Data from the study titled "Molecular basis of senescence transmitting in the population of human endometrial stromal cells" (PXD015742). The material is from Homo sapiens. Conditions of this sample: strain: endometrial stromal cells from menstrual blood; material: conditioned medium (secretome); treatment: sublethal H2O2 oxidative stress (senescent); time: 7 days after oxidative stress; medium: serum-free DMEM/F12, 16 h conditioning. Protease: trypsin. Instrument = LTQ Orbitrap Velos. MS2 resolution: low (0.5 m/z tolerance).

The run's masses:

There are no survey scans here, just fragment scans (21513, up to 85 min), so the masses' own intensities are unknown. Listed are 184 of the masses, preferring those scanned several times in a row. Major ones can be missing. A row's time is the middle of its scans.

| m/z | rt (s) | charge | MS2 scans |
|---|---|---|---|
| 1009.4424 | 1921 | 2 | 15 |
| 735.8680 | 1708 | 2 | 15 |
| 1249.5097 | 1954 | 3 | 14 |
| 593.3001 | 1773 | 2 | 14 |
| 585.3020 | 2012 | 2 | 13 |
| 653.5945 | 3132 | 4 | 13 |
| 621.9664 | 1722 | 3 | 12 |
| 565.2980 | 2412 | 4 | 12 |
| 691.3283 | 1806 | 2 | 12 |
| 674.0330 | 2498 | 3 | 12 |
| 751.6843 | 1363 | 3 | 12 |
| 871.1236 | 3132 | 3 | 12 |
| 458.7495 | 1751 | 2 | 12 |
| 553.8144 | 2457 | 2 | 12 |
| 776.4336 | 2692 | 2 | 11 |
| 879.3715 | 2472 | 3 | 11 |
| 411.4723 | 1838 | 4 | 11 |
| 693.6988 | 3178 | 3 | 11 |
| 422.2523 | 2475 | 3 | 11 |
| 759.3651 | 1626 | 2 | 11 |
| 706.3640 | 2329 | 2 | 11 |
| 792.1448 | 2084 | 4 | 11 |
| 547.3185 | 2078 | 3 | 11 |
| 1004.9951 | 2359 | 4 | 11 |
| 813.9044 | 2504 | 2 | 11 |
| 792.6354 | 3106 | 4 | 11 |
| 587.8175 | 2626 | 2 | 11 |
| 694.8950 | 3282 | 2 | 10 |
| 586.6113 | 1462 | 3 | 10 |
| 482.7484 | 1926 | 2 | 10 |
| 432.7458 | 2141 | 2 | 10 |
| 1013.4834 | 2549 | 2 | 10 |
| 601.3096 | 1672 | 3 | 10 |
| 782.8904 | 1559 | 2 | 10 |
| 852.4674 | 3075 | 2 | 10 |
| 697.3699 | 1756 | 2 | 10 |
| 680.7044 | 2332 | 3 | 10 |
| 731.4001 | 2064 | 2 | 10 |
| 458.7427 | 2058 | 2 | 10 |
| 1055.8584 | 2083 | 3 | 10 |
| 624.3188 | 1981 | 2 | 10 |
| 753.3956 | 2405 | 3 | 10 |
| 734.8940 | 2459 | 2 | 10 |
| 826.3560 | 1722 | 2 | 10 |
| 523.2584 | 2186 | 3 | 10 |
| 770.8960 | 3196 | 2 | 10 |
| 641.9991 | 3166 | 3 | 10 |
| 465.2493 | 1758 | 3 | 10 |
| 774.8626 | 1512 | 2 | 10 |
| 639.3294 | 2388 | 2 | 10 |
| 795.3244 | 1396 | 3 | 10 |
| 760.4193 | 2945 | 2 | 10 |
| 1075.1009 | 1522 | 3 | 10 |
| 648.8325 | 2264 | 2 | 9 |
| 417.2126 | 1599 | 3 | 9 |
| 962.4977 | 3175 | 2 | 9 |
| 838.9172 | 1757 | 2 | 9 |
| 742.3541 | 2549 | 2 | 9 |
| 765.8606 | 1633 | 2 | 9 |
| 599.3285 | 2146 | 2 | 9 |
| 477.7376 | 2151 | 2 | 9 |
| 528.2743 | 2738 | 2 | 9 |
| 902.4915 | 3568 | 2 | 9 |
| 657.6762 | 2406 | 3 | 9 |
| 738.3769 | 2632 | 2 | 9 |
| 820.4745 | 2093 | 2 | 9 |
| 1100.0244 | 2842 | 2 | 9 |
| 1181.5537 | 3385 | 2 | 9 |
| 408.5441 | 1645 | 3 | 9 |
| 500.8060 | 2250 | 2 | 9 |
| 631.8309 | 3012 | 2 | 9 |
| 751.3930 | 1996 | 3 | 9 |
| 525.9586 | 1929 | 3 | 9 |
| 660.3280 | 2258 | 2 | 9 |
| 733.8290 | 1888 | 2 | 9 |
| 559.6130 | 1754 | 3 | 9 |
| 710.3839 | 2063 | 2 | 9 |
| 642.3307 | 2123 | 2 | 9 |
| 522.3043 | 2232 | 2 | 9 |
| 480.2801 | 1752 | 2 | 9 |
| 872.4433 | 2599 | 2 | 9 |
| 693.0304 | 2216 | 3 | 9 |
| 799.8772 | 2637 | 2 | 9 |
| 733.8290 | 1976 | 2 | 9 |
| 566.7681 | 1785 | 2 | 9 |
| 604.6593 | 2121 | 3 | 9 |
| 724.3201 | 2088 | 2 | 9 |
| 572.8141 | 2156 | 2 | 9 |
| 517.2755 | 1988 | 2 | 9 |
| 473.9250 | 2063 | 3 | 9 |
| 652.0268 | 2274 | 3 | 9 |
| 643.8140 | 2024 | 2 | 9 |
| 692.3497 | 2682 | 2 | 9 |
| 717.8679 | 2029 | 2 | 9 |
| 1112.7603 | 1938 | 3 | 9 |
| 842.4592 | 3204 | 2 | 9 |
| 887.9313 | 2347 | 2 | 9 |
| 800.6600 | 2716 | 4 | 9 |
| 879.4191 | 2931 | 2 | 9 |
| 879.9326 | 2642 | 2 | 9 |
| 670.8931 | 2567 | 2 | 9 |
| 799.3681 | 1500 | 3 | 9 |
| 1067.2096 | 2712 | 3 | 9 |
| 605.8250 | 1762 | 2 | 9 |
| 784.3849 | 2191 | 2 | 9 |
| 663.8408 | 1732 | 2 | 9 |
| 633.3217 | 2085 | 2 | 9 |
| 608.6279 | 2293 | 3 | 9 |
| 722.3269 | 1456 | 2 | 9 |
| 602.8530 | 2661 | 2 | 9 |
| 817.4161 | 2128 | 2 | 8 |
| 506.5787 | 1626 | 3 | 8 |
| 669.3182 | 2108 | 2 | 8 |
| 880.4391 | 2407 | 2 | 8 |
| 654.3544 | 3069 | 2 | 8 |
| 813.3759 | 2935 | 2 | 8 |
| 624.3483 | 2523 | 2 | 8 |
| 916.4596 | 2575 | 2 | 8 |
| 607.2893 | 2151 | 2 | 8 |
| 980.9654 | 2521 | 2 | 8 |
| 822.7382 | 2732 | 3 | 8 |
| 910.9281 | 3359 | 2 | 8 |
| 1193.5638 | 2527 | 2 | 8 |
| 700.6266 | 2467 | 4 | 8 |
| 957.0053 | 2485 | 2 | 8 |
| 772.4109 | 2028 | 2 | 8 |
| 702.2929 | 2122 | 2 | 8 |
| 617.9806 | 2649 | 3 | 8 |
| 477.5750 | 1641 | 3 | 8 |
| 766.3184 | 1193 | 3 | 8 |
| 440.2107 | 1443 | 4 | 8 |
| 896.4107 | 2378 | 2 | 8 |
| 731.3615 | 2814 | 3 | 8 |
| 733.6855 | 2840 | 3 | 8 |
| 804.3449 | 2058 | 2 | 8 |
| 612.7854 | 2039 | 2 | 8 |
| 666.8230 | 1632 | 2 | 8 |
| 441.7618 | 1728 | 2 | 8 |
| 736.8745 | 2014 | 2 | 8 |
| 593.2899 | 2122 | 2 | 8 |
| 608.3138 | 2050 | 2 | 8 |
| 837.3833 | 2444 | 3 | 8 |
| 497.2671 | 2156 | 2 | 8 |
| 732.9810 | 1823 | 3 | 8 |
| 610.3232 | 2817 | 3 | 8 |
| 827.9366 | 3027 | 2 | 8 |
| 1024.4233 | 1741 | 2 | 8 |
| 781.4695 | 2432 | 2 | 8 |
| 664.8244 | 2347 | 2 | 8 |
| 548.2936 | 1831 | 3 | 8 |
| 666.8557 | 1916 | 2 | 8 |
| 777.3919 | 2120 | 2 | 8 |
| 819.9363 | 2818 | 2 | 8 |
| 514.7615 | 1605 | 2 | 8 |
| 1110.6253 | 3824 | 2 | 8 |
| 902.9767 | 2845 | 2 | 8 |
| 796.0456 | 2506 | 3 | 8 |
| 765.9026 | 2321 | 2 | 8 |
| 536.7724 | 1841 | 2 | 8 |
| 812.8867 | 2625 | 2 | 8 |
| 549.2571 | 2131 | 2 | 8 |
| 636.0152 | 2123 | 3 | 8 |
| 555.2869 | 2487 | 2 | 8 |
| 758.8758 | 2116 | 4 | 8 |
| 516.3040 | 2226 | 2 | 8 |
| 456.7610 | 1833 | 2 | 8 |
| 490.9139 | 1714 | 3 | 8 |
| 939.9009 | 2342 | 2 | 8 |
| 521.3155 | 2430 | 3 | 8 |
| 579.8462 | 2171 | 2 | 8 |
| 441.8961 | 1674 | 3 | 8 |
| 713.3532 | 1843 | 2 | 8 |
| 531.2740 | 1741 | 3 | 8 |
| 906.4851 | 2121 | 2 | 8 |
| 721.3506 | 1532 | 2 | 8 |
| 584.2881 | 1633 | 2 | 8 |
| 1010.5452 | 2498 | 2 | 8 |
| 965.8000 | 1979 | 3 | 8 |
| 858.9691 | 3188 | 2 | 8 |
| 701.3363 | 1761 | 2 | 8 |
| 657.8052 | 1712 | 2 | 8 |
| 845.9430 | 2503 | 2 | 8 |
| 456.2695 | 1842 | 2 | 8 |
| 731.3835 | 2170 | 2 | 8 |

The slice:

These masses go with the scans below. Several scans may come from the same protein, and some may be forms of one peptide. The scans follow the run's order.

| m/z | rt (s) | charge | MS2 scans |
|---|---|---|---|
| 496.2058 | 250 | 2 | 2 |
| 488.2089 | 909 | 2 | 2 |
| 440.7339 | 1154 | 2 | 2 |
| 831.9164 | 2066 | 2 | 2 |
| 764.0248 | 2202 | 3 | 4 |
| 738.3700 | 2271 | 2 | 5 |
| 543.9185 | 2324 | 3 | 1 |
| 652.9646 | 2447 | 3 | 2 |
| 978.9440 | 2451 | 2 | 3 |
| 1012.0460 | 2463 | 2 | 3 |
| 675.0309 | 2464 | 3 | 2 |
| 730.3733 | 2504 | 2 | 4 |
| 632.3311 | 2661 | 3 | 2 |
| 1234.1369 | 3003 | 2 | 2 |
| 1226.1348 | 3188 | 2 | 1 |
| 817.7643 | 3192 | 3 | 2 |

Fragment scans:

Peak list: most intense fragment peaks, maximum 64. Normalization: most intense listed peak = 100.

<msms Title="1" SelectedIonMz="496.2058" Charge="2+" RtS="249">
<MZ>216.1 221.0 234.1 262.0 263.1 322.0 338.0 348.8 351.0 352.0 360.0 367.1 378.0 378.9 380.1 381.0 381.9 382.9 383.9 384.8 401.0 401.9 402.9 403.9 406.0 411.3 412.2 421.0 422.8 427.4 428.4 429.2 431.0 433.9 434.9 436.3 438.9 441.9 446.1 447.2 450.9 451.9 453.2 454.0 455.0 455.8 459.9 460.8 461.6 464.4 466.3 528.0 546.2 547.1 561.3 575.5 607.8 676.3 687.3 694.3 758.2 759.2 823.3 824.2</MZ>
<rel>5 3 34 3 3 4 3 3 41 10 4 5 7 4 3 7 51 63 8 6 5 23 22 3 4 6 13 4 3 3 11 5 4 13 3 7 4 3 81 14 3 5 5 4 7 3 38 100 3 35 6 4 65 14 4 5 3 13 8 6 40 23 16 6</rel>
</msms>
Proposed sequence: APM(ox)DDPDSK (0.99)
Annotated peaks: y8²⁺ = 460.8, y4 = 446.1, b5 = 546.2, b7 = 758.2, y2 = 234.1, b7 M+1 = 759.2, y7 = 823.3, b5 M+1 = 547.1, y4 M+1 = 447.2, y7²⁺ = 412.2, y6 = 676.3, y7 M+1 = 824.2, b5-H2O = 528.0, y5 = 561.3

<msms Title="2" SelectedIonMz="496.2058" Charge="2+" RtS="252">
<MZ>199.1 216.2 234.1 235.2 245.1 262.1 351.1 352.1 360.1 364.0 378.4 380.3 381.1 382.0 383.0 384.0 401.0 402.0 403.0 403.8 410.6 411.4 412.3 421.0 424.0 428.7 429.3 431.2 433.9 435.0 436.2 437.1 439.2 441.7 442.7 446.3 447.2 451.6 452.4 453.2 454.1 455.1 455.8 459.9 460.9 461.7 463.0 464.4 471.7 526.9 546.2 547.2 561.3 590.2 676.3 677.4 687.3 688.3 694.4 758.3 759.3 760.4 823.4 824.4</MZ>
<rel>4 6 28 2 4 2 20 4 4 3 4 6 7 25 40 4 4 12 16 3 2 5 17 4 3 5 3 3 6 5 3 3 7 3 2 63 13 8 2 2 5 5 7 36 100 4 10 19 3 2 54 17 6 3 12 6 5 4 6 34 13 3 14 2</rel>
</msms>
Same precursor as scan 1 and at about the same time. Shared peaks include that scan's b7, y2, y4, y5, y6, y7, y7²⁺ and y8²⁺.
Proposed sequence: APM(ox)DDPDSK (0.99)
Annotated peaks: y8²⁺ = 460.9, y4 = 446.3, b5 = 546.2, b7 = 758.3, y2 = 234.1, y7²⁺ = 412.3, b5 M+1 = 547.2, y7 = 823.4, y4 M+1 = 447.2, b7 M+1 = 759.3, y6 = 676.3, y5 = 561.3, y6 M+1 = 677.4, y2-H2O = 216.2, b4 = 431.2, y7 M+1 = 824.4

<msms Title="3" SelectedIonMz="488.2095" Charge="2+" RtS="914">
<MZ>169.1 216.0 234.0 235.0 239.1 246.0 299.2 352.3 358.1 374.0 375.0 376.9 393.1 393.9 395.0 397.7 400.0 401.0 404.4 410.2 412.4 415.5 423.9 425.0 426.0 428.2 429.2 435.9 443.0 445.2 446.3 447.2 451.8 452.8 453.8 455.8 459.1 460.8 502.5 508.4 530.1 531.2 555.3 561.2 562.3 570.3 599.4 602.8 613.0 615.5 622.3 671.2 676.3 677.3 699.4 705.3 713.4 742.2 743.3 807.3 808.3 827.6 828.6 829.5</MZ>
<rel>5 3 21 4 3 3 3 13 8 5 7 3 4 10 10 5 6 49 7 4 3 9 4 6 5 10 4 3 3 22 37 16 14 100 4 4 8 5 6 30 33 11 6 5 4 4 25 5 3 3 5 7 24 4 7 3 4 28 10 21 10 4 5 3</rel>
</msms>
Against scan 1, the neutral mass is about 15.99 Da lighter. Shared peaks include that scan's y2, y4, y5 and y6. Moved by the same mass, divided by the ion's charge: that scan's b5 to 530.1, b7 to 742.2, y7 to 807.3, y8²⁺ to 452.8.
Proposed sequence: APMDDPDSK (0.99)
Annotated peaks: y8²⁺ = 452.8, y4 = 446.3, b5 = 530.1, b7 = 742.2, y6 = 676.3, y2 = 234.0, y7 = 807.3, b5 M+1 = 531.2, b7 M+1 = 743.3, y7 M+1 = 808.3, y4-H2O = 428.2, b2 = 169.1, y5 = 561.2, y6 M+1 = 677.3

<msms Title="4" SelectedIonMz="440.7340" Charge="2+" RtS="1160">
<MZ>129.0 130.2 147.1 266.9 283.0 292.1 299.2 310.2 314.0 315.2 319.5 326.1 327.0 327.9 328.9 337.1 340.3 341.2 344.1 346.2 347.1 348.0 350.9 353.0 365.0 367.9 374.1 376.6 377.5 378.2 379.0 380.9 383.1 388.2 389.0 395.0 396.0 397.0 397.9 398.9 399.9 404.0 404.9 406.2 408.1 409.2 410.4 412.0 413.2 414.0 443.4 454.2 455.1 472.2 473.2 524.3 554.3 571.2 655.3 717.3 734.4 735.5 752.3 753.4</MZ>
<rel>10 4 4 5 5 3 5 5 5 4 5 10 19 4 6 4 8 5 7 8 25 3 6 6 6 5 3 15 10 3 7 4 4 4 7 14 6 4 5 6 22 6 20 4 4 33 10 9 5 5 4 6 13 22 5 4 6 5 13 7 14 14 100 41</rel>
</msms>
Proposed sequence: KPMDVYK (0.99)
Annotated peaks: y6 = 752.3, y6 M+1 = 753.4, y3 = 409.2, b4 = 472.2, y6²⁺ = 376.6, b6 = 734.4, b4-NH3 = 455.1, y5 = 655.3, y3 M+1 = 410.4, b6-NH3 = 717.3, b5-NH3 = 554.3, b4-H2O = 454.2, b4 M+1 = 473.2, b5 = 571.2, y2 = 310.2, y1 = 147.1, y4 = 524.3, y2-H2O = 292.1

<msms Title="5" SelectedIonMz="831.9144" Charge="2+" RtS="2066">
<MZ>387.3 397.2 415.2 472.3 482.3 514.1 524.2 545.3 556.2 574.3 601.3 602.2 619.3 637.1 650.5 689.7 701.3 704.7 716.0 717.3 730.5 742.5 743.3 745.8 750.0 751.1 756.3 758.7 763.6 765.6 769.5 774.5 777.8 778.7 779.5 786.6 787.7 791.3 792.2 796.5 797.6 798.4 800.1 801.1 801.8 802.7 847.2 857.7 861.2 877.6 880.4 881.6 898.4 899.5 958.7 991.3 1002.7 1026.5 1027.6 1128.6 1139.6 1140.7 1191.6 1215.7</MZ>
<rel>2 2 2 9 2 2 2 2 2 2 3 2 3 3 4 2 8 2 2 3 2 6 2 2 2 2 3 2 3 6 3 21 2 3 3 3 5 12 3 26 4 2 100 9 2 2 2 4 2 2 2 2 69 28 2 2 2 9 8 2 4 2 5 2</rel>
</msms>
Proposed sequence: DM(ox)TC(cam)LKPSIESPLR (0.99)
Annotated peaks: y8 = 898.4, y8 M+1 = 899.5, y13²⁺ = 774.5, y9 = 1026.5, y4 = 472.3, y9 M+1 = 1027.6, b10 = 1191.6, y10 = 1139.6, y11²⁺ = 650.5, y5 = 601.3, b5-H2O = 619.3, b5 = 637.1, b4 = 524.2, y10 M+1 = 1140.7

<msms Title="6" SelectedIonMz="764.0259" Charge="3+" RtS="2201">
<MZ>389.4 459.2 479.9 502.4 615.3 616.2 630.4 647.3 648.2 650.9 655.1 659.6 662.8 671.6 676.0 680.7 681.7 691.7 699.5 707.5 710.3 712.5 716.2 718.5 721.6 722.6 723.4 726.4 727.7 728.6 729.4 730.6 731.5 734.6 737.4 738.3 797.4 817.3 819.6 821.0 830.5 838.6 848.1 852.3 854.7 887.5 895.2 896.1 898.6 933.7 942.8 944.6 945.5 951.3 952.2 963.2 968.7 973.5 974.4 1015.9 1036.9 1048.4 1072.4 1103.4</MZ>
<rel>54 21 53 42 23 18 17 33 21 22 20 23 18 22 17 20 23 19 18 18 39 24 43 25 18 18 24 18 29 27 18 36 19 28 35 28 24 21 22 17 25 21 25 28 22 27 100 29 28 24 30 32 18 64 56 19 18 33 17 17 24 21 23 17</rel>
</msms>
Proposed sequence: SIEEEQEQEEDGGSQLILEK (0.99)
Annotated peaks: b16²⁺ = 895.2, b17²⁺ = 951.3, y3 = 389.4, b6 = 716.2, y4 = 502.4, b13²⁺ = 730.6, b8 = 973.5, y9 = 944.6, y8 = 887.5, y7 = 830.5, y13²⁺ = 723.4, y12²⁺ = 659.6, b4 = 459.2, b15²⁺ = 838.6, y9 M+1 = 945.5, y6-NH3 = 726.4, b8 M+1 = 974.4

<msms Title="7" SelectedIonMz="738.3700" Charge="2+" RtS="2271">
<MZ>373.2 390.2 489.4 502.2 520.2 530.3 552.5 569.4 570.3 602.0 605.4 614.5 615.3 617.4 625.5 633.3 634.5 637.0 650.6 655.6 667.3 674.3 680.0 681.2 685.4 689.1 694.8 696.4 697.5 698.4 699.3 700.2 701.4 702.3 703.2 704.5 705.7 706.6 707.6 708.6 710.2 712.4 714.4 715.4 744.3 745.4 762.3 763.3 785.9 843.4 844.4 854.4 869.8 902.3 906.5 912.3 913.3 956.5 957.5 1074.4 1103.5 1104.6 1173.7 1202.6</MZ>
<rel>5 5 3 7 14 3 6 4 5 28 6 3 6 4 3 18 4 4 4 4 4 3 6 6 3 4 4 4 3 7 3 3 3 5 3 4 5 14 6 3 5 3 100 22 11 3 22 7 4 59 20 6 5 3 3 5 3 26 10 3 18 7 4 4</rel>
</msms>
Proposed sequence: SWVM(ox)IEPSGAVQR (0.99)
Annotated peaks: y7 = 714.4, y8 = 843.4, y11²⁺ = 602.0, y9 = 956.5, y7 M+1 = 715.4, b6 = 762.3, y8 M+1 = 844.4, b5 = 633.3, y10 = 1103.5, b4 = 520.2, b6-H2O = 744.3, y9 M+1 = 957.5, b6 M+1 = 763.3, y10 M+1 = 1104.6, b4-H2O = 502.2, b5-H2O = 615.3, a5 = 605.4, b3 = 373.2, y6 = 617.4, b11 = 1173.7, b5 M+1 = 634.5, y7-H2O = 696.4, y12²⁺ = 694.8, y11 = 1202.6, y5 = 530.3, b10 = 1074.4, b6-H2O M+1 = 745.4

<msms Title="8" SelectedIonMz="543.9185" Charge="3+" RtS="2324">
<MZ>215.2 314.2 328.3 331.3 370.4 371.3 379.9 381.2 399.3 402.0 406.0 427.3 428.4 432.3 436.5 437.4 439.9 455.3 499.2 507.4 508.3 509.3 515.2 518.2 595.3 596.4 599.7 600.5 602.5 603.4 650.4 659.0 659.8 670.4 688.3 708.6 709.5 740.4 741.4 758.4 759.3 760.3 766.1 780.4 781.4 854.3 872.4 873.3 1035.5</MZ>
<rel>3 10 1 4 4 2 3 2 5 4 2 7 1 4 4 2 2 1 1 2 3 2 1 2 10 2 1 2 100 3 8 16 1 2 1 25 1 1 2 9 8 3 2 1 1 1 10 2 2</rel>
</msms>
Proposed sequence: QDADEEALYYTGVR (0.99)
Annotated peaks: y5 = 595.3, b8 = 872.4, y3-NH3 = 314.2, y6 = 758.4, b7 = 759.3, b11²⁺ = 650.4, y7-H2O²⁺ = 427.3, y4 = 432.3, y7²⁺ = 436.5, y3 = 331.3, y6²⁺ = 379.9, b7 M+1 = 760.3, y5 M+1 = 596.4, b8 M+1 = 873.3

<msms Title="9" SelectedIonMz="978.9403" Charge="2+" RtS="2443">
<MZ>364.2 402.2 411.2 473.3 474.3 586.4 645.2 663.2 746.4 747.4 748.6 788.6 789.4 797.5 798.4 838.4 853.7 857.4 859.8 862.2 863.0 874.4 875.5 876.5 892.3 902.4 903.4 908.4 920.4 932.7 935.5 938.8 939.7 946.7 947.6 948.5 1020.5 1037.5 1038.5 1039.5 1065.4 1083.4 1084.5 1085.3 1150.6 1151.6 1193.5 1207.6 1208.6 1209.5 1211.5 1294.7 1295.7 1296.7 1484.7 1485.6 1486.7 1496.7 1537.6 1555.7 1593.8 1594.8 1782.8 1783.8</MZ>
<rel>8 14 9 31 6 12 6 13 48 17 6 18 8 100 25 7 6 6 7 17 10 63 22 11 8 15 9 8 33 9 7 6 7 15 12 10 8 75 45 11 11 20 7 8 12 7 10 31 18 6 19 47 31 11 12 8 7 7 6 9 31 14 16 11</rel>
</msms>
Proposed sequence: SM(ox)EPSDSGLYQC(cam)IAQVR (0.99)
Annotated peaks: y14²⁺ = 797.5, y8 = 1037.5, y7 = 874.4, y6 = 746.4, y11 = 1294.7, y8 M+1 = 1038.5, b9 = 920.4, y14 = 1593.8, y11 M+1 = 1295.7, y4 = 473.3, y10 = 1207.6, y7 M+1 = 875.5, b10 = 1083.4, b11 = 1211.5, y10 M+1 = 1208.6, y14-H2O²⁺ = 788.6, y6 M+1 = 747.4, y15²⁺ = 862.2, b16 = 1782.8, b9-H2O = 902.4, y3 = 402.2, y14 M+1 = 1594.8, b6 = 663.2, b13 = 1484.7, y5 = 586.4, y9 = 1150.6, b16 M+1 = 1783.8, b10-H2O = 1065.4, b11-H2O = 1193.5, b9-H2O M+1 = 903.4, b14 = 1555.7, a9 = 892.3, b3 = 364.2, y8-NH3 = 1020.5, b13 M+1 = 1485.6, b10 M+1 = 1084.5, y13 = 1496.7, y16²⁺ = 935.5, y9 M+1 = 1151.6, b6-H2O = 645.2, b14-H2O = 1537.6, y4 M+1 = 474.3, y7-NH3 = 857.4

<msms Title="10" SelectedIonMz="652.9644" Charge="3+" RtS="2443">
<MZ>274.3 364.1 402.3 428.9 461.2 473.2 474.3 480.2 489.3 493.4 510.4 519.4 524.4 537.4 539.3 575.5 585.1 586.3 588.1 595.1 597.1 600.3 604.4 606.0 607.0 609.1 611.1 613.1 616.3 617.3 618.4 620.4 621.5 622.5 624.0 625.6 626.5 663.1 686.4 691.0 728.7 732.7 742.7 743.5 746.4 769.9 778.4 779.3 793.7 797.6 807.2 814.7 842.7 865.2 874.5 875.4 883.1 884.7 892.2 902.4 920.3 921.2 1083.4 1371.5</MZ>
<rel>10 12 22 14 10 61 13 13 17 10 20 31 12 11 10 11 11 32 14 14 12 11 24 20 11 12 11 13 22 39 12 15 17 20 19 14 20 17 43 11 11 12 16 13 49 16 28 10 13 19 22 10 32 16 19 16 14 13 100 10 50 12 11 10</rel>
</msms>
Same neutral mass as scan 9, in a different charge state and at about the same time. Recurring here: that scan's b9, b10, y3, y4, y5, y6, y7 and y14²⁺.
Proposed sequence: SM(ox)EPSDSGLYQC(cam)IAQVR (0.99)
Annotated peaks: b16²⁺ = 892.2, y4 = 473.2, b9 = 920.3, y6 = 746.4, b12²⁺ = 686.4, y5 = 586.3, b15²⁺ = 842.7, y8²⁺ = 519.4, b14²⁺ = 778.4, y10²⁺ = 604.4, b8 = 807.2, y3 = 402.3, y14²⁺ = 797.6, y7 = 874.5, b6 = 663.1, b13²⁺ = 742.7, b16-H2O²⁺ = 883.1, y4 M+1 = 474.3, b9 M+1 = 921.2, b3 = 364.1, b10 = 1083.4, y2 = 274.3, b4 = 461.2, b12 = 1371.5

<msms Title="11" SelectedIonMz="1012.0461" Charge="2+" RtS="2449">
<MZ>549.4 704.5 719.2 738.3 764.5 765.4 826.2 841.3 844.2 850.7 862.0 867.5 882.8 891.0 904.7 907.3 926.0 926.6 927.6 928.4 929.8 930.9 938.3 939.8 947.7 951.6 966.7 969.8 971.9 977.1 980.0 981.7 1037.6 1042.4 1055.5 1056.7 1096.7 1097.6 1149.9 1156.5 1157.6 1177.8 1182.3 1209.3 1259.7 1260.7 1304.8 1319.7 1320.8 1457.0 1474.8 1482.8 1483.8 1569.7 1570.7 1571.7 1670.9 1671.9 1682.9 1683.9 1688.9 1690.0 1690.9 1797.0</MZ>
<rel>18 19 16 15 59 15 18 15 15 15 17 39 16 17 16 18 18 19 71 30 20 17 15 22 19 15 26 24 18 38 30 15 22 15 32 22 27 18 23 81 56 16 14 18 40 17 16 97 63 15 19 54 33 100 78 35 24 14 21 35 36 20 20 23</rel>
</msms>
Proposed sequence: KVLLSYYTQYSQTISTK (0.99)
Annotated peaks: y13 = 1569.7, y11 = 1319.7, y10 = 1156.5, y13 M+1 = 1570.7, y8 = 927.6, y11 M+1 = 1320.8, y7 = 764.5, y10 M+1 = 1157.6, y12 = 1482.8, b10 = 1259.7, b7 = 867.5, b14 = 1688.9, y12 M+1 = 1483.8, y9 = 1055.5, y8 M+1 = 928.4, b9 = 1096.7, b14-H2O = 1670.9, y9 M+1 = 1056.7, y14 = 1682.9, b14 M+1 = 1690.0, b6 = 704.5, b12 = 1474.8, b9 M+1 = 1097.6, y5 = 549.4, b10 M+1 = 1260.7, y7 M+1 = 765.4, b8-NH3 = 951.6

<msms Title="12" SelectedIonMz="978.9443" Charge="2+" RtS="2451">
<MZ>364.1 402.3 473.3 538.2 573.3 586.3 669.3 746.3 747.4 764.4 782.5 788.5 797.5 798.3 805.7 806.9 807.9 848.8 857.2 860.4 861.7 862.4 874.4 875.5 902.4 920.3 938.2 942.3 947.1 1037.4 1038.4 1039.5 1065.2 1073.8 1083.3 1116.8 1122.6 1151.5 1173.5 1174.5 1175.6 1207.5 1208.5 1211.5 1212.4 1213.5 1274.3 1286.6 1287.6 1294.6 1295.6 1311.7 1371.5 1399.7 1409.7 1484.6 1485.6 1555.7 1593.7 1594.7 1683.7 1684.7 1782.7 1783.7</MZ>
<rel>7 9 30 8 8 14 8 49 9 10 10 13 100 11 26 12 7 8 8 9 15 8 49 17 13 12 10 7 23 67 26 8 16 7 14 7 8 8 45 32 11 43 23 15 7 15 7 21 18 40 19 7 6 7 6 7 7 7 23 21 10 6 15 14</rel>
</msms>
Same neutral mass as scan 10, in a different charge state and at about the same time. The peaks in common include scan 10's b10, b12, y3, y4, y5, y6, y7 and y14²⁺.
Proposed sequence: SM(ox)EPSDSGLYQC(cam)IAQVR (0.99)
Annotated peaks: y14²⁺ = 797.5, y8 = 1037.4, y6 = 746.3, y7 = 874.4, y10 = 1207.5, y11 = 1294.6, y4 = 473.3, y8 M+1 = 1038.4, y10 M+1 = 1208.5, y14 = 1593.7, y14 M+1 = 1594.7, y11 M+1 = 1295.6, y7 M+1 = 875.5, b11 = 1211.5, b16 = 1782.7, b16 M+1 = 1783.7, y5 = 586.3, b10 = 1083.3, y14-H2O²⁺ = 788.5, b9-H2O = 902.4, b9 = 920.3, b15 = 1683.7, y3 = 402.3, y6 M+1 = 747.4, y15²⁺ = 862.4, b14 = 1555.7, b13 M+1 = 1485.6, b3 = 364.1, b11 M+1 = 1212.4, b13 = 1484.6, y12 = 1409.7, b12 = 1371.5, b15 M+1 = 1684.7

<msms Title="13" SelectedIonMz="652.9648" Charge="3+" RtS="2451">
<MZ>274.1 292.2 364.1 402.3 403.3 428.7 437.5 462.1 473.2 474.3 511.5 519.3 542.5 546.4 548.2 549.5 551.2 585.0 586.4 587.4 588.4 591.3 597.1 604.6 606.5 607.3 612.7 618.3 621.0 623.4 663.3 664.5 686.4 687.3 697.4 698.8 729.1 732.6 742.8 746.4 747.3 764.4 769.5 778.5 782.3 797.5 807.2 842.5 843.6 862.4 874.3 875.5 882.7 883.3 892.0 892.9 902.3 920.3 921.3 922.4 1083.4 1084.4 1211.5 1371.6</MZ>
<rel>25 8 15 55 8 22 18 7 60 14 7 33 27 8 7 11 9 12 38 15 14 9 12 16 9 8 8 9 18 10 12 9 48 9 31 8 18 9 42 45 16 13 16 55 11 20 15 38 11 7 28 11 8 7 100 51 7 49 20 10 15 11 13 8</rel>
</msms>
Same precursor as scan 10 and at about the same time. The peaks in common include scan 10's y3, y4, y5, y6, y7, y8²⁺, y10²⁺ and y14²⁺.
Proposed sequence: SM(ox)EPSDSGLYQC(cam)IAQVR (0.99)
Annotated peaks: b16²⁺ = 892.0, y4 = 473.2, b14²⁺ = 778.5, y3 = 402.3, b9 = 920.3, b12²⁺ = 686.4, y6 = 746.4, b13²⁺ = 742.8, b15²⁺ = 842.5, y5 = 586.4, y8²⁺ = 519.3, y7 = 874.3, b10²⁺ = 542.5, y2 = 274.1, b9 M+1 = 921.3, y14²⁺ = 797.5, y6 M+1 = 747.3, y10²⁺ = 604.6, b3 = 364.1, b10 = 1083.4, b8 = 807.2, y5 M+1 = 587.4, y4 M+1 = 474.3, b11 = 1211.5, b6 = 663.3, y7 M+1 = 875.5, b10 M+1 = 1084.4, b11²⁺ = 606.5, b12 = 1371.6, y3 M+1 = 403.3, b9-H2O = 902.3, b5 = 548.2

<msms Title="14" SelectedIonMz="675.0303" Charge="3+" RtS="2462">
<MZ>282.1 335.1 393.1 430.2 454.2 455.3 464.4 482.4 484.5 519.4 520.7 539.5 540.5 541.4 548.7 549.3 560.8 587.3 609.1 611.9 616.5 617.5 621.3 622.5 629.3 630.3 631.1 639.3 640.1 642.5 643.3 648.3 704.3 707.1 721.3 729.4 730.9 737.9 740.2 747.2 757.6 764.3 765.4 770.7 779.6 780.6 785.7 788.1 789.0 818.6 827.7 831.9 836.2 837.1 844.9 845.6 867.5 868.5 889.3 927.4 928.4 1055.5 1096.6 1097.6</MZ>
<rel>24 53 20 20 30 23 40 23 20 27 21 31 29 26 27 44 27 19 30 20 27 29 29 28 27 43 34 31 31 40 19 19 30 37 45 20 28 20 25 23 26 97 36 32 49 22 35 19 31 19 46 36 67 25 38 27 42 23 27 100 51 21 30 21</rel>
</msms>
Same neutral mass as scan 11, at another charge and at about the same time. Shared peaks include that scan's b6, b7, b9, y5, y7, y8 and y9.
Proposed sequence: KVLLSYYTQYSQTISTK (0.99)
Annotated peaks: y8 = 927.4, y7 = 764.3, y3 = 335.1, y8 M+1 = 928.4, y5 = 549.3, b10²⁺ = 630.3, b7 = 867.5, y8²⁺ = 464.4, b14²⁺ = 844.9, y7 M+1 = 765.4, y13²⁺ = 785.7, b4 = 454.2, b9 = 1096.6, b6 = 704.3, b10-H2O²⁺ = 621.3, y9-H2O²⁺ = 519.4, b9²⁺ = 548.7, b7 M+1 = 868.5, y9 = 1055.5, b9 M+1 = 1097.6, y4-H2O = 430.2, b12²⁺ = 737.9

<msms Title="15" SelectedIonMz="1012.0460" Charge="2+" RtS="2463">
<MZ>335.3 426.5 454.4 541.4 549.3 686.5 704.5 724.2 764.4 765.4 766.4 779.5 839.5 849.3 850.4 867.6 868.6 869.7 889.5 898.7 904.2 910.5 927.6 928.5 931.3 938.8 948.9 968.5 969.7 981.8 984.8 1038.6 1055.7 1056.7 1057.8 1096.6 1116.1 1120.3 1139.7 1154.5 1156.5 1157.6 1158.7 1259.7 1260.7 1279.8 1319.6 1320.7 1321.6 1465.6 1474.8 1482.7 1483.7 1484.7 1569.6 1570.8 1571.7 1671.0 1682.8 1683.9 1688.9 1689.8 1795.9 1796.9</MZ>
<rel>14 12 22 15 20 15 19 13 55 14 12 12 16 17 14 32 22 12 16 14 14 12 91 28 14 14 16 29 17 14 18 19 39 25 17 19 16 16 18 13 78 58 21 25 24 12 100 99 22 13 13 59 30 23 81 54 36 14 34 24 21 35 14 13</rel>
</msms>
Same precursor as scan 11 and at about the same time. Shared peaks include that scan's y7, y8, y9, y10, y11, y12, y13 and y14.
Proposed sequence: KVLLSYYTQYSQTISTK (0.99)
Annotated peaks: y11 = 1319.6, y11 M+1 = 1320.7, y8 = 927.6, y13 = 1569.6, y10 = 1156.5, y12 = 1482.7, y10 M+1 = 1157.6, y7 = 764.4, y13 M+1 = 1570.8, y9 = 1055.7, y14 = 1682.8, b7 = 867.6, y12 M+1 = 1483.7, b8 = 968.5, y8 M+1 = 928.5, y9 M+1 = 1056.7, b10 = 1259.7, y14 M+1 = 1683.9, b10 M+1 = 1260.7, b7 M+1 = 868.6, b4 = 454.4, b14 = 1688.9, y5 = 549.3, b9 = 1096.6, b6 = 704.5, y9-NH3 = 1038.6, b8 M+1 = 969.7, b7-H2O = 849.3, a7 = 839.5, b6-H2O = 686.5, b5 = 541.4, y15 = 1795.9, y7 M+1 = 765.4, y15²⁺ = 898.7, b14-H2O = 1671.0, y3 = 335.3, y12-NH3 = 1465.6, y15 M+1 = 1796.9, b12 = 1474.8, a4 = 426.5, y8-NH3 = 910.5

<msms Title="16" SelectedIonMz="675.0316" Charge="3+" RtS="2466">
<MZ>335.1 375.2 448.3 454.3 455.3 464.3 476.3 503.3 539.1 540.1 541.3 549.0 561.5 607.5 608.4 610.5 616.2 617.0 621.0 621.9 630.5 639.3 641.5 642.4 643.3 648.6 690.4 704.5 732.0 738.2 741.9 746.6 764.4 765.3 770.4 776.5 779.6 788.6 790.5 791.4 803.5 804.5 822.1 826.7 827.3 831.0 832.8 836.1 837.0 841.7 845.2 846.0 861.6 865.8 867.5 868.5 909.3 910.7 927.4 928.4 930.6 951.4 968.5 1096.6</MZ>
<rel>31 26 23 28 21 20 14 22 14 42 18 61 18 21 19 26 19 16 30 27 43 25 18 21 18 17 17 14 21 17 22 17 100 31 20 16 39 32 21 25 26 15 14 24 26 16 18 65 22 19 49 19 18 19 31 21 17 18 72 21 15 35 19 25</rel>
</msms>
The same precursor as scan 14 and at about the same time. Recurring here: scan 14's b9, b9²⁺, b10²⁺, b14²⁺, y3, y7, y8 and y8²⁺.
Proposed sequence: KVLLSYYTQYSQTISTK (0.99)
Annotated peaks: y7 = 764.4, y8 = 927.4, b14-H2O²⁺ = 836.1, b9²⁺ = 549.0, b14²⁺ = 845.2, b10²⁺ = 630.5, b13-H2O²⁺ = 779.6, b13²⁺ = 788.6, y7 M+1 = 765.3, b7 = 867.5, y3 = 335.1, b4 = 454.3, b9 = 1096.6, y4 = 448.3, y12²⁺ = 741.9, y8 M+1 = 928.4, b7 M+1 = 868.5, y8²⁺ = 464.3, b8 = 968.5, b5 = 541.3, b6 = 704.5

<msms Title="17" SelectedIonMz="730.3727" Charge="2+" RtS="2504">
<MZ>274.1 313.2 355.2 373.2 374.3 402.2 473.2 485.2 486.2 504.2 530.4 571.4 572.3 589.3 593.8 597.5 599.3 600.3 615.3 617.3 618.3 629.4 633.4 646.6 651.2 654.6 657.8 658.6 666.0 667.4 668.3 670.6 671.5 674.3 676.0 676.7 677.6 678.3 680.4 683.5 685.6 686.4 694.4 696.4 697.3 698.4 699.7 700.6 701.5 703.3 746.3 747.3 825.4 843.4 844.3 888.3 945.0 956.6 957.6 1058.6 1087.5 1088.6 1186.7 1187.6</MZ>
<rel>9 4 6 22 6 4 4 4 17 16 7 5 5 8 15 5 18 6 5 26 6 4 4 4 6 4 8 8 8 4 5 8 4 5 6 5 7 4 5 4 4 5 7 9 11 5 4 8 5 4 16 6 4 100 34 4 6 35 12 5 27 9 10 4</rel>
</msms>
Relative to scan 7, this peptide measures about 15.99 Da lighter. Shared peaks include scan 7's b3, y5, y8 and y9. Shifted by that mass: scan 7's b4 to 504.2, b6 to 746.3, b10 to 1058.6, y10 to 1087.5, y11 to 1186.7.
Proposed sequence: SWVMIEPSGAVQR (0.99)
Annotated peaks: y8 = 843.4, y9 = 956.6, y8 M+1 = 844.3, y10 = 1087.5, b5 or y6 = 617.3, b3 = 373.2, b5-H2O or y6-H2O = 599.3, b4-H2O = 486.2, b4 = 504.2, b6 = 746.3, y11²⁺ = 593.8, y9 M+1 = 957.6, y7-NH3 = 697.3, y11 = 1186.7, b2 = 274.1, y10 M+1 = 1088.6, y7-H2O = 696.4, a5 = 589.3, y5 = 530.4, b3-H2O = 355.2, b3 M+1 = 374.3, b6 M+1 = 747.3, y7-NH3 M+1 = 698.4, b10 = 1058.6, y3 = 402.2, y11 M+1 = 1187.6, y4 = 473.2

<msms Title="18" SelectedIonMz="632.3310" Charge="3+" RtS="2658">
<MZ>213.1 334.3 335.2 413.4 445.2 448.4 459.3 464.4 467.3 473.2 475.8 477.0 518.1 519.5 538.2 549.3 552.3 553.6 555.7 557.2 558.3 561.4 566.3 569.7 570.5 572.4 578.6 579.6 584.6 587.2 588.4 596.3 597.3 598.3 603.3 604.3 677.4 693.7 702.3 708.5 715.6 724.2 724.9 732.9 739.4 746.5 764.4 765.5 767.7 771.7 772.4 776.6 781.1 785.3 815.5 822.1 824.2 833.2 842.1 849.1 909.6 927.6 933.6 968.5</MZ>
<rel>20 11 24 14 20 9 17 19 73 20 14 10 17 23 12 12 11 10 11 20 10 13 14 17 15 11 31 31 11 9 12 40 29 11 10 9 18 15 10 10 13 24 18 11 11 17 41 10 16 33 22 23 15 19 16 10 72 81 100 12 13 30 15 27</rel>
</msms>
Compared with scan 14, this peptide measures about 128.10 Da lighter. The peaks in common include that scan's y3, y5, y7, y8, y8²⁺ and y13²⁺. Moved by the same mass, divided by the ion's charge: scan 14's b7 to 739.4 (b6 here), b9 to 968.5 (b8 here), b10²⁺ to 566.3 (b9²⁺ here), b14²⁺ to 781.1 (b13²⁺ here).
Proposed sequence: VLLSYYTQYSQTISTK (0.99)
Annotated peaks: y14²⁺ = 842.1, b14²⁺ = 824.2, y7 = 764.4, y10²⁺ = 578.6, y8 = 927.6, b8 = 968.5, y3 = 335.2, b2 = 213.1, y13²⁺ = 785.3, y8²⁺ = 464.4, y6 = 677.4, y7-H2O = 746.5, b13²⁺ = 781.1, b9²⁺ = 566.3, b12-H2O²⁺ = 715.6, y5 = 549.3, b6 = 739.4, y7 M+1 = 765.5, y4 = 448.4

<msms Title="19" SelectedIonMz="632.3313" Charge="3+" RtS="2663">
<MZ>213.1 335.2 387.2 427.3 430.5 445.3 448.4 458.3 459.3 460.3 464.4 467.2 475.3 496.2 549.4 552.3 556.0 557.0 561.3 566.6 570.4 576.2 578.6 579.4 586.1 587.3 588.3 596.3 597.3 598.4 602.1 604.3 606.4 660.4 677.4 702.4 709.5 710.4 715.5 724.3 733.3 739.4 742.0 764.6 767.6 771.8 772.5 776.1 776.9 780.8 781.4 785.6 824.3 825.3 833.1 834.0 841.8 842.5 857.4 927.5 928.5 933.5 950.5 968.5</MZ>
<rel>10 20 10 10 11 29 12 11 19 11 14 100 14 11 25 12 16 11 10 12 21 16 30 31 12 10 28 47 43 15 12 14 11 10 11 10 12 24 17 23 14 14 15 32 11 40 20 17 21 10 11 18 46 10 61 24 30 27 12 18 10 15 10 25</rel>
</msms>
The same precursor as scan 18 and at about the same time. Shared peaks include that scan's y4, y5, y6, y7, y8, y8²⁺, y10²⁺ and y13²⁺.
Proposed sequence: VLLSYYTQYSQTISTK (0.99)
Annotated peaks: y14-H2O²⁺ = 833.1, b14²⁺ = 824.3, y7 = 764.6, y10²⁺ = 578.6, y5 = 549.4, b8 = 968.5, y3 = 335.2, y13²⁺ = 785.6, y8 = 927.5, y12²⁺ = 742.0, y8²⁺ = 464.4, b6 = 739.4, y4 = 448.4, y6 = 677.4, y11²⁺ or y6-NH3 = 660.4, y8 M+1 = 928.5

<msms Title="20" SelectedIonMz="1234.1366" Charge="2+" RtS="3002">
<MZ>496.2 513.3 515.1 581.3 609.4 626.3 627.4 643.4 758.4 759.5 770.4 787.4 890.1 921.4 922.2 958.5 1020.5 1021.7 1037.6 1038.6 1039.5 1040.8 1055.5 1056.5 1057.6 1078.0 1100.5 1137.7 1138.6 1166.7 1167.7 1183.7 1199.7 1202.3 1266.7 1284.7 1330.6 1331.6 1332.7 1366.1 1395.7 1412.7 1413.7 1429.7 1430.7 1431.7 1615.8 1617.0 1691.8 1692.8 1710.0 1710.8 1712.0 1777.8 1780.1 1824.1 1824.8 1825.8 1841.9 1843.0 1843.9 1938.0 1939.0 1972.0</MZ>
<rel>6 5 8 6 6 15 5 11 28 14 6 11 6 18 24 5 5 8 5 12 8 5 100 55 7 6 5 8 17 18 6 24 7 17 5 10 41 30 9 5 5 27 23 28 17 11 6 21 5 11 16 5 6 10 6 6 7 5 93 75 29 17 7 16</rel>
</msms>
Proposed sequence: AQILAEPEWVM(ox)QPSIDIQLNR (0.99)
Annotated peaks: y9 = 1055.5, y15 = 1841.9, y15 M+1 = 1843.0, y9 M+1 = 1056.5, y11 = 1330.6, y11 M+1 = 1331.6, y6 = 758.4, y12 = 1429.7, b12 = 1412.7, y10 = 1183.7, b12 M+1 = 1413.7, y10-NH3 = 1166.7, y15²⁺ = 921.4, y12 M+1 = 1430.7, b17 = 1938.0, b6 = 626.3, y6 M+1 = 759.5, b9 = 1038.6, y5 = 643.4, b15-NH3 = 1692.8, b11 = 1284.7, b10 = 1137.7, b9 M+1 = 1039.5, y17²⁺ = 1021.7, b17 M+1 = 1939.0, y13 = 1615.8, b6-NH3 = 609.4, y18²⁺ = 1078.0, y10-NH3 M+1 = 1167.7, y8 = 958.5, y4-NH3 = 513.3, b12-NH3 = 1395.7, b15-H2O = 1691.8, y9-H2O = 1037.6, b11-H2O = 1266.7, b6 M+1 = 627.4, b9-H2O = 1020.5

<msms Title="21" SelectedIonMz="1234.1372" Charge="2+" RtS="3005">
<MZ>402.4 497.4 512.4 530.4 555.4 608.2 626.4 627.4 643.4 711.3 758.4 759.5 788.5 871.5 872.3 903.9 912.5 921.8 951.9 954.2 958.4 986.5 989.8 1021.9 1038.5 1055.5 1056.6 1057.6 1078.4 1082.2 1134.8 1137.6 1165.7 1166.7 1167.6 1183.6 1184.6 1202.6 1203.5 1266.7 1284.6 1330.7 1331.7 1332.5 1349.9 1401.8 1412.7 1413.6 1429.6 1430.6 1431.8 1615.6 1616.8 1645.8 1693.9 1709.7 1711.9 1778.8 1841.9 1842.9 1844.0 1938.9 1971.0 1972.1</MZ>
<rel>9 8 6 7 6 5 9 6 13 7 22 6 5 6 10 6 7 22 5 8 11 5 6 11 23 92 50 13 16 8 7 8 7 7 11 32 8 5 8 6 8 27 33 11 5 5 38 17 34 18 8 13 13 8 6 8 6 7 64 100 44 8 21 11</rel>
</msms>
Same precursor as scan 20 and at about the same time. Shared peaks include that scan's y10, y11, y12, y13, y15, y15²⁺, y17²⁺ and y18²⁺.
Proposed sequence: AQILAEPEWVM(ox)QPSIDIQLNR (0.99)
Annotated peaks: y9 = 1055.5, y15 = 1841.9, y9 M+1 = 1056.6, b12 = 1412.7, y12 = 1429.6, y10 = 1183.6, y11 = 1330.7, b9 = 1038.5, y15²⁺ = 921.8, y6 = 758.4, y16 = 1971.0, y12 M+1 = 1430.6, b12 M+1 = 1413.6, y18²⁺ = 1078.4, y13 = 1615.6, y5 = 643.4, y17²⁺ = 1021.9, y16 M+1 = 1972.1, y8 = 958.4, b6 = 626.4, y3 = 402.4, b10 = 1137.6, y10 M+1 = 1184.6, b5 = 497.4, b11 = 1284.6, b15 = 1709.7, y19²⁺ = 1134.8, y15-H2O²⁺ = 912.5, y4 = 530.4, y10-NH3 = 1166.7, y10-H2O = 1165.7, y6 M+1 = 759.5, b11-H2O = 1266.7, y7 = 871.5, b6-H2O = 608.2

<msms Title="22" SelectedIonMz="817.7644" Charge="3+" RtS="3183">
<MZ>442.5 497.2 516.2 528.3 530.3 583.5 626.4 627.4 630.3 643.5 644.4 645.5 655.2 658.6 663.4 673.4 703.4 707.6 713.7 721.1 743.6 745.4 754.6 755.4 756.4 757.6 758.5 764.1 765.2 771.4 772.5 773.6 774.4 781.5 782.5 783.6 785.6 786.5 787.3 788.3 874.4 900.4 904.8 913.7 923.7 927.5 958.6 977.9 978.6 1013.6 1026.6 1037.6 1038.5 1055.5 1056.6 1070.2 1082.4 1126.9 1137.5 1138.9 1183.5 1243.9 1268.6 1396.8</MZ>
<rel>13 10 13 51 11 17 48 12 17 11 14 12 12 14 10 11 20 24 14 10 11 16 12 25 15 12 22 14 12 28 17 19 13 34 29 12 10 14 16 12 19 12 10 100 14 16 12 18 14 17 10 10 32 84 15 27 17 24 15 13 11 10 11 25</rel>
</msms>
Against scan 20, the neutral mass is about 15.99 Da lighter. Shared peaks include that scan's b6, b9, y5, y6, y8 and y9. Shifted by that mass, divided by the ion's charge: scan 20's b11 to 1268.6, b12 to 1396.8, y15²⁺ to 913.7, y17²⁺ to 1013.6, y18²⁺ to 1070.2.
Proposed sequence: AQILAEPEWVMQPSIDIQLNR (0.99)
Annotated peaks: y15²⁺ = 913.7, y9 = 1055.5, y9²⁺ = 528.3, b6 = 626.4, b9 = 1038.5, y18²⁺ = 1070.2, b12 = 1396.8, y12²⁺ = 707.6, y19²⁺ = 1126.9, y6 = 758.5, y16²⁺ = 977.9, b19²⁺ = 1082.4, y17²⁺ = 1013.6, y9 M+1 = 1056.6, y8 = 958.6, b6 M+1 = 627.4, y5 = 643.5, y4 = 530.3, b11 = 1268.6, y9-H2O = 1037.6

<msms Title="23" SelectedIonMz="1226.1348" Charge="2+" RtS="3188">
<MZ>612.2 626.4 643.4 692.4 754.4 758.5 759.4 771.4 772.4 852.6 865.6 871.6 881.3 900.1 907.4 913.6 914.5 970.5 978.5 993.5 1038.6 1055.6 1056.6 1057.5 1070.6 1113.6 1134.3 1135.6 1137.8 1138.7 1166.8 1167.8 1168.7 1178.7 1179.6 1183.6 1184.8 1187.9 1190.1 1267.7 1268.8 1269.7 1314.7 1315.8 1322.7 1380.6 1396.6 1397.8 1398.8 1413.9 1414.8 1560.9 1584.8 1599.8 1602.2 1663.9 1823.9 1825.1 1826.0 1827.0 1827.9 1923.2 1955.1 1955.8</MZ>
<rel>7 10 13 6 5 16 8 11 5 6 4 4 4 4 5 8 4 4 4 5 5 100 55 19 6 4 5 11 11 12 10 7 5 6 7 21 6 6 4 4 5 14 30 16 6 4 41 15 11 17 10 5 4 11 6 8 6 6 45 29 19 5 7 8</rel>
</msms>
The same neutral mass as scan 22, at another charge and at about the same time. Recurring here: that scan's b6, b11, b12, y5, y6, y9 and y15²⁺.
Proposed sequence: AQILAEPEWVMQPSIDIQLNR (0.99)
Annotated peaks: y9 = 1055.6, y9 M+1 = 1056.6, y15 = 1826.0, b12 = 1396.6, y11 = 1314.7, y15 M+1 = 1827.0, y10 = 1183.6, y12 = 1413.9, y11 M+1 = 1315.8, y6 = 758.5, b12 M+1 = 1397.8, y5 = 643.4, b10 = 1137.8, y13 = 1599.8, y12 M+1 = 1414.8, b6 = 626.4, y6 M+1 = 759.4, y15²⁺ = 913.6, y16 = 1955.1, y10 M+1 = 1184.8, b8 = 852.6, b11 = 1268.8, y7 = 871.6

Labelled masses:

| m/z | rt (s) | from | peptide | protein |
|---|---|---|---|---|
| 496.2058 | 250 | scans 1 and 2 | APM(ox)DDPDSK | MXRA5 |
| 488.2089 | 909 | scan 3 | APMDDPDSK | MXRA5 |
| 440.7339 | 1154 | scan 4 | KPMDVYK | MXRA5 |
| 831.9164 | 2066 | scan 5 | DM(ox)TC(cam)LKPSIESPLR | MXRA5 |
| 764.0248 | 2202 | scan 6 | SIEEEQEQEEDGGSQLILEK | MXRA5 |
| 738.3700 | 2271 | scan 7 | SWVM(ox)IEPSGAVQR | MXRA5 |
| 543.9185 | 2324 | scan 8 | QDADEEALYYTGVR | MXRA5 |
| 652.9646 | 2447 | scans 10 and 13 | SM(ox)EPSDSGLYQC(cam)IAQVR | MXRA5 |
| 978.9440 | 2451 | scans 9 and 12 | SM(ox)EPSDSGLYQC(cam)IAQVR | MXRA5 |
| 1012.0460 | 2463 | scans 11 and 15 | KVLLSYYTQYSQTISTK | MXRA5 |
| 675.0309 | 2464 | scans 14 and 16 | KVLLSYYTQYSQTISTK | MXRA5 |
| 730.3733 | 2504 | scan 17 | SWVMIEPSGAVQR | MXRA5 |
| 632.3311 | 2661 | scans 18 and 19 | VLLSYYTQYSQTISTK | MXRA5 |
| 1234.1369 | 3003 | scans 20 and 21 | AQILAEPEWVM(ox)QPSIDIQLNR | MXRA5 |
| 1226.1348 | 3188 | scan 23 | AQILAEPEWVMQPSIDIQLNR | MXRA5 |
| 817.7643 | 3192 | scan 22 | AQILAEPEWVMQPSIDIQLNR | MXRA5 |

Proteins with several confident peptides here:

- Scans 1, 2, 3, 4, 5, 6, 7, 8, 9, 10, 11, 12, 13, 14, 15, 16, 17, 18, 19, 20, 21, 22 and 23: 10 peptides of Matrix-remodeling-associated protein 5 (MXRA5, Q9NR99). These scans cover residues 272-285, 291-310, 338-344, 409-443, 450-466, 475-487, 523-531 and 544-560 of its 2828 residues.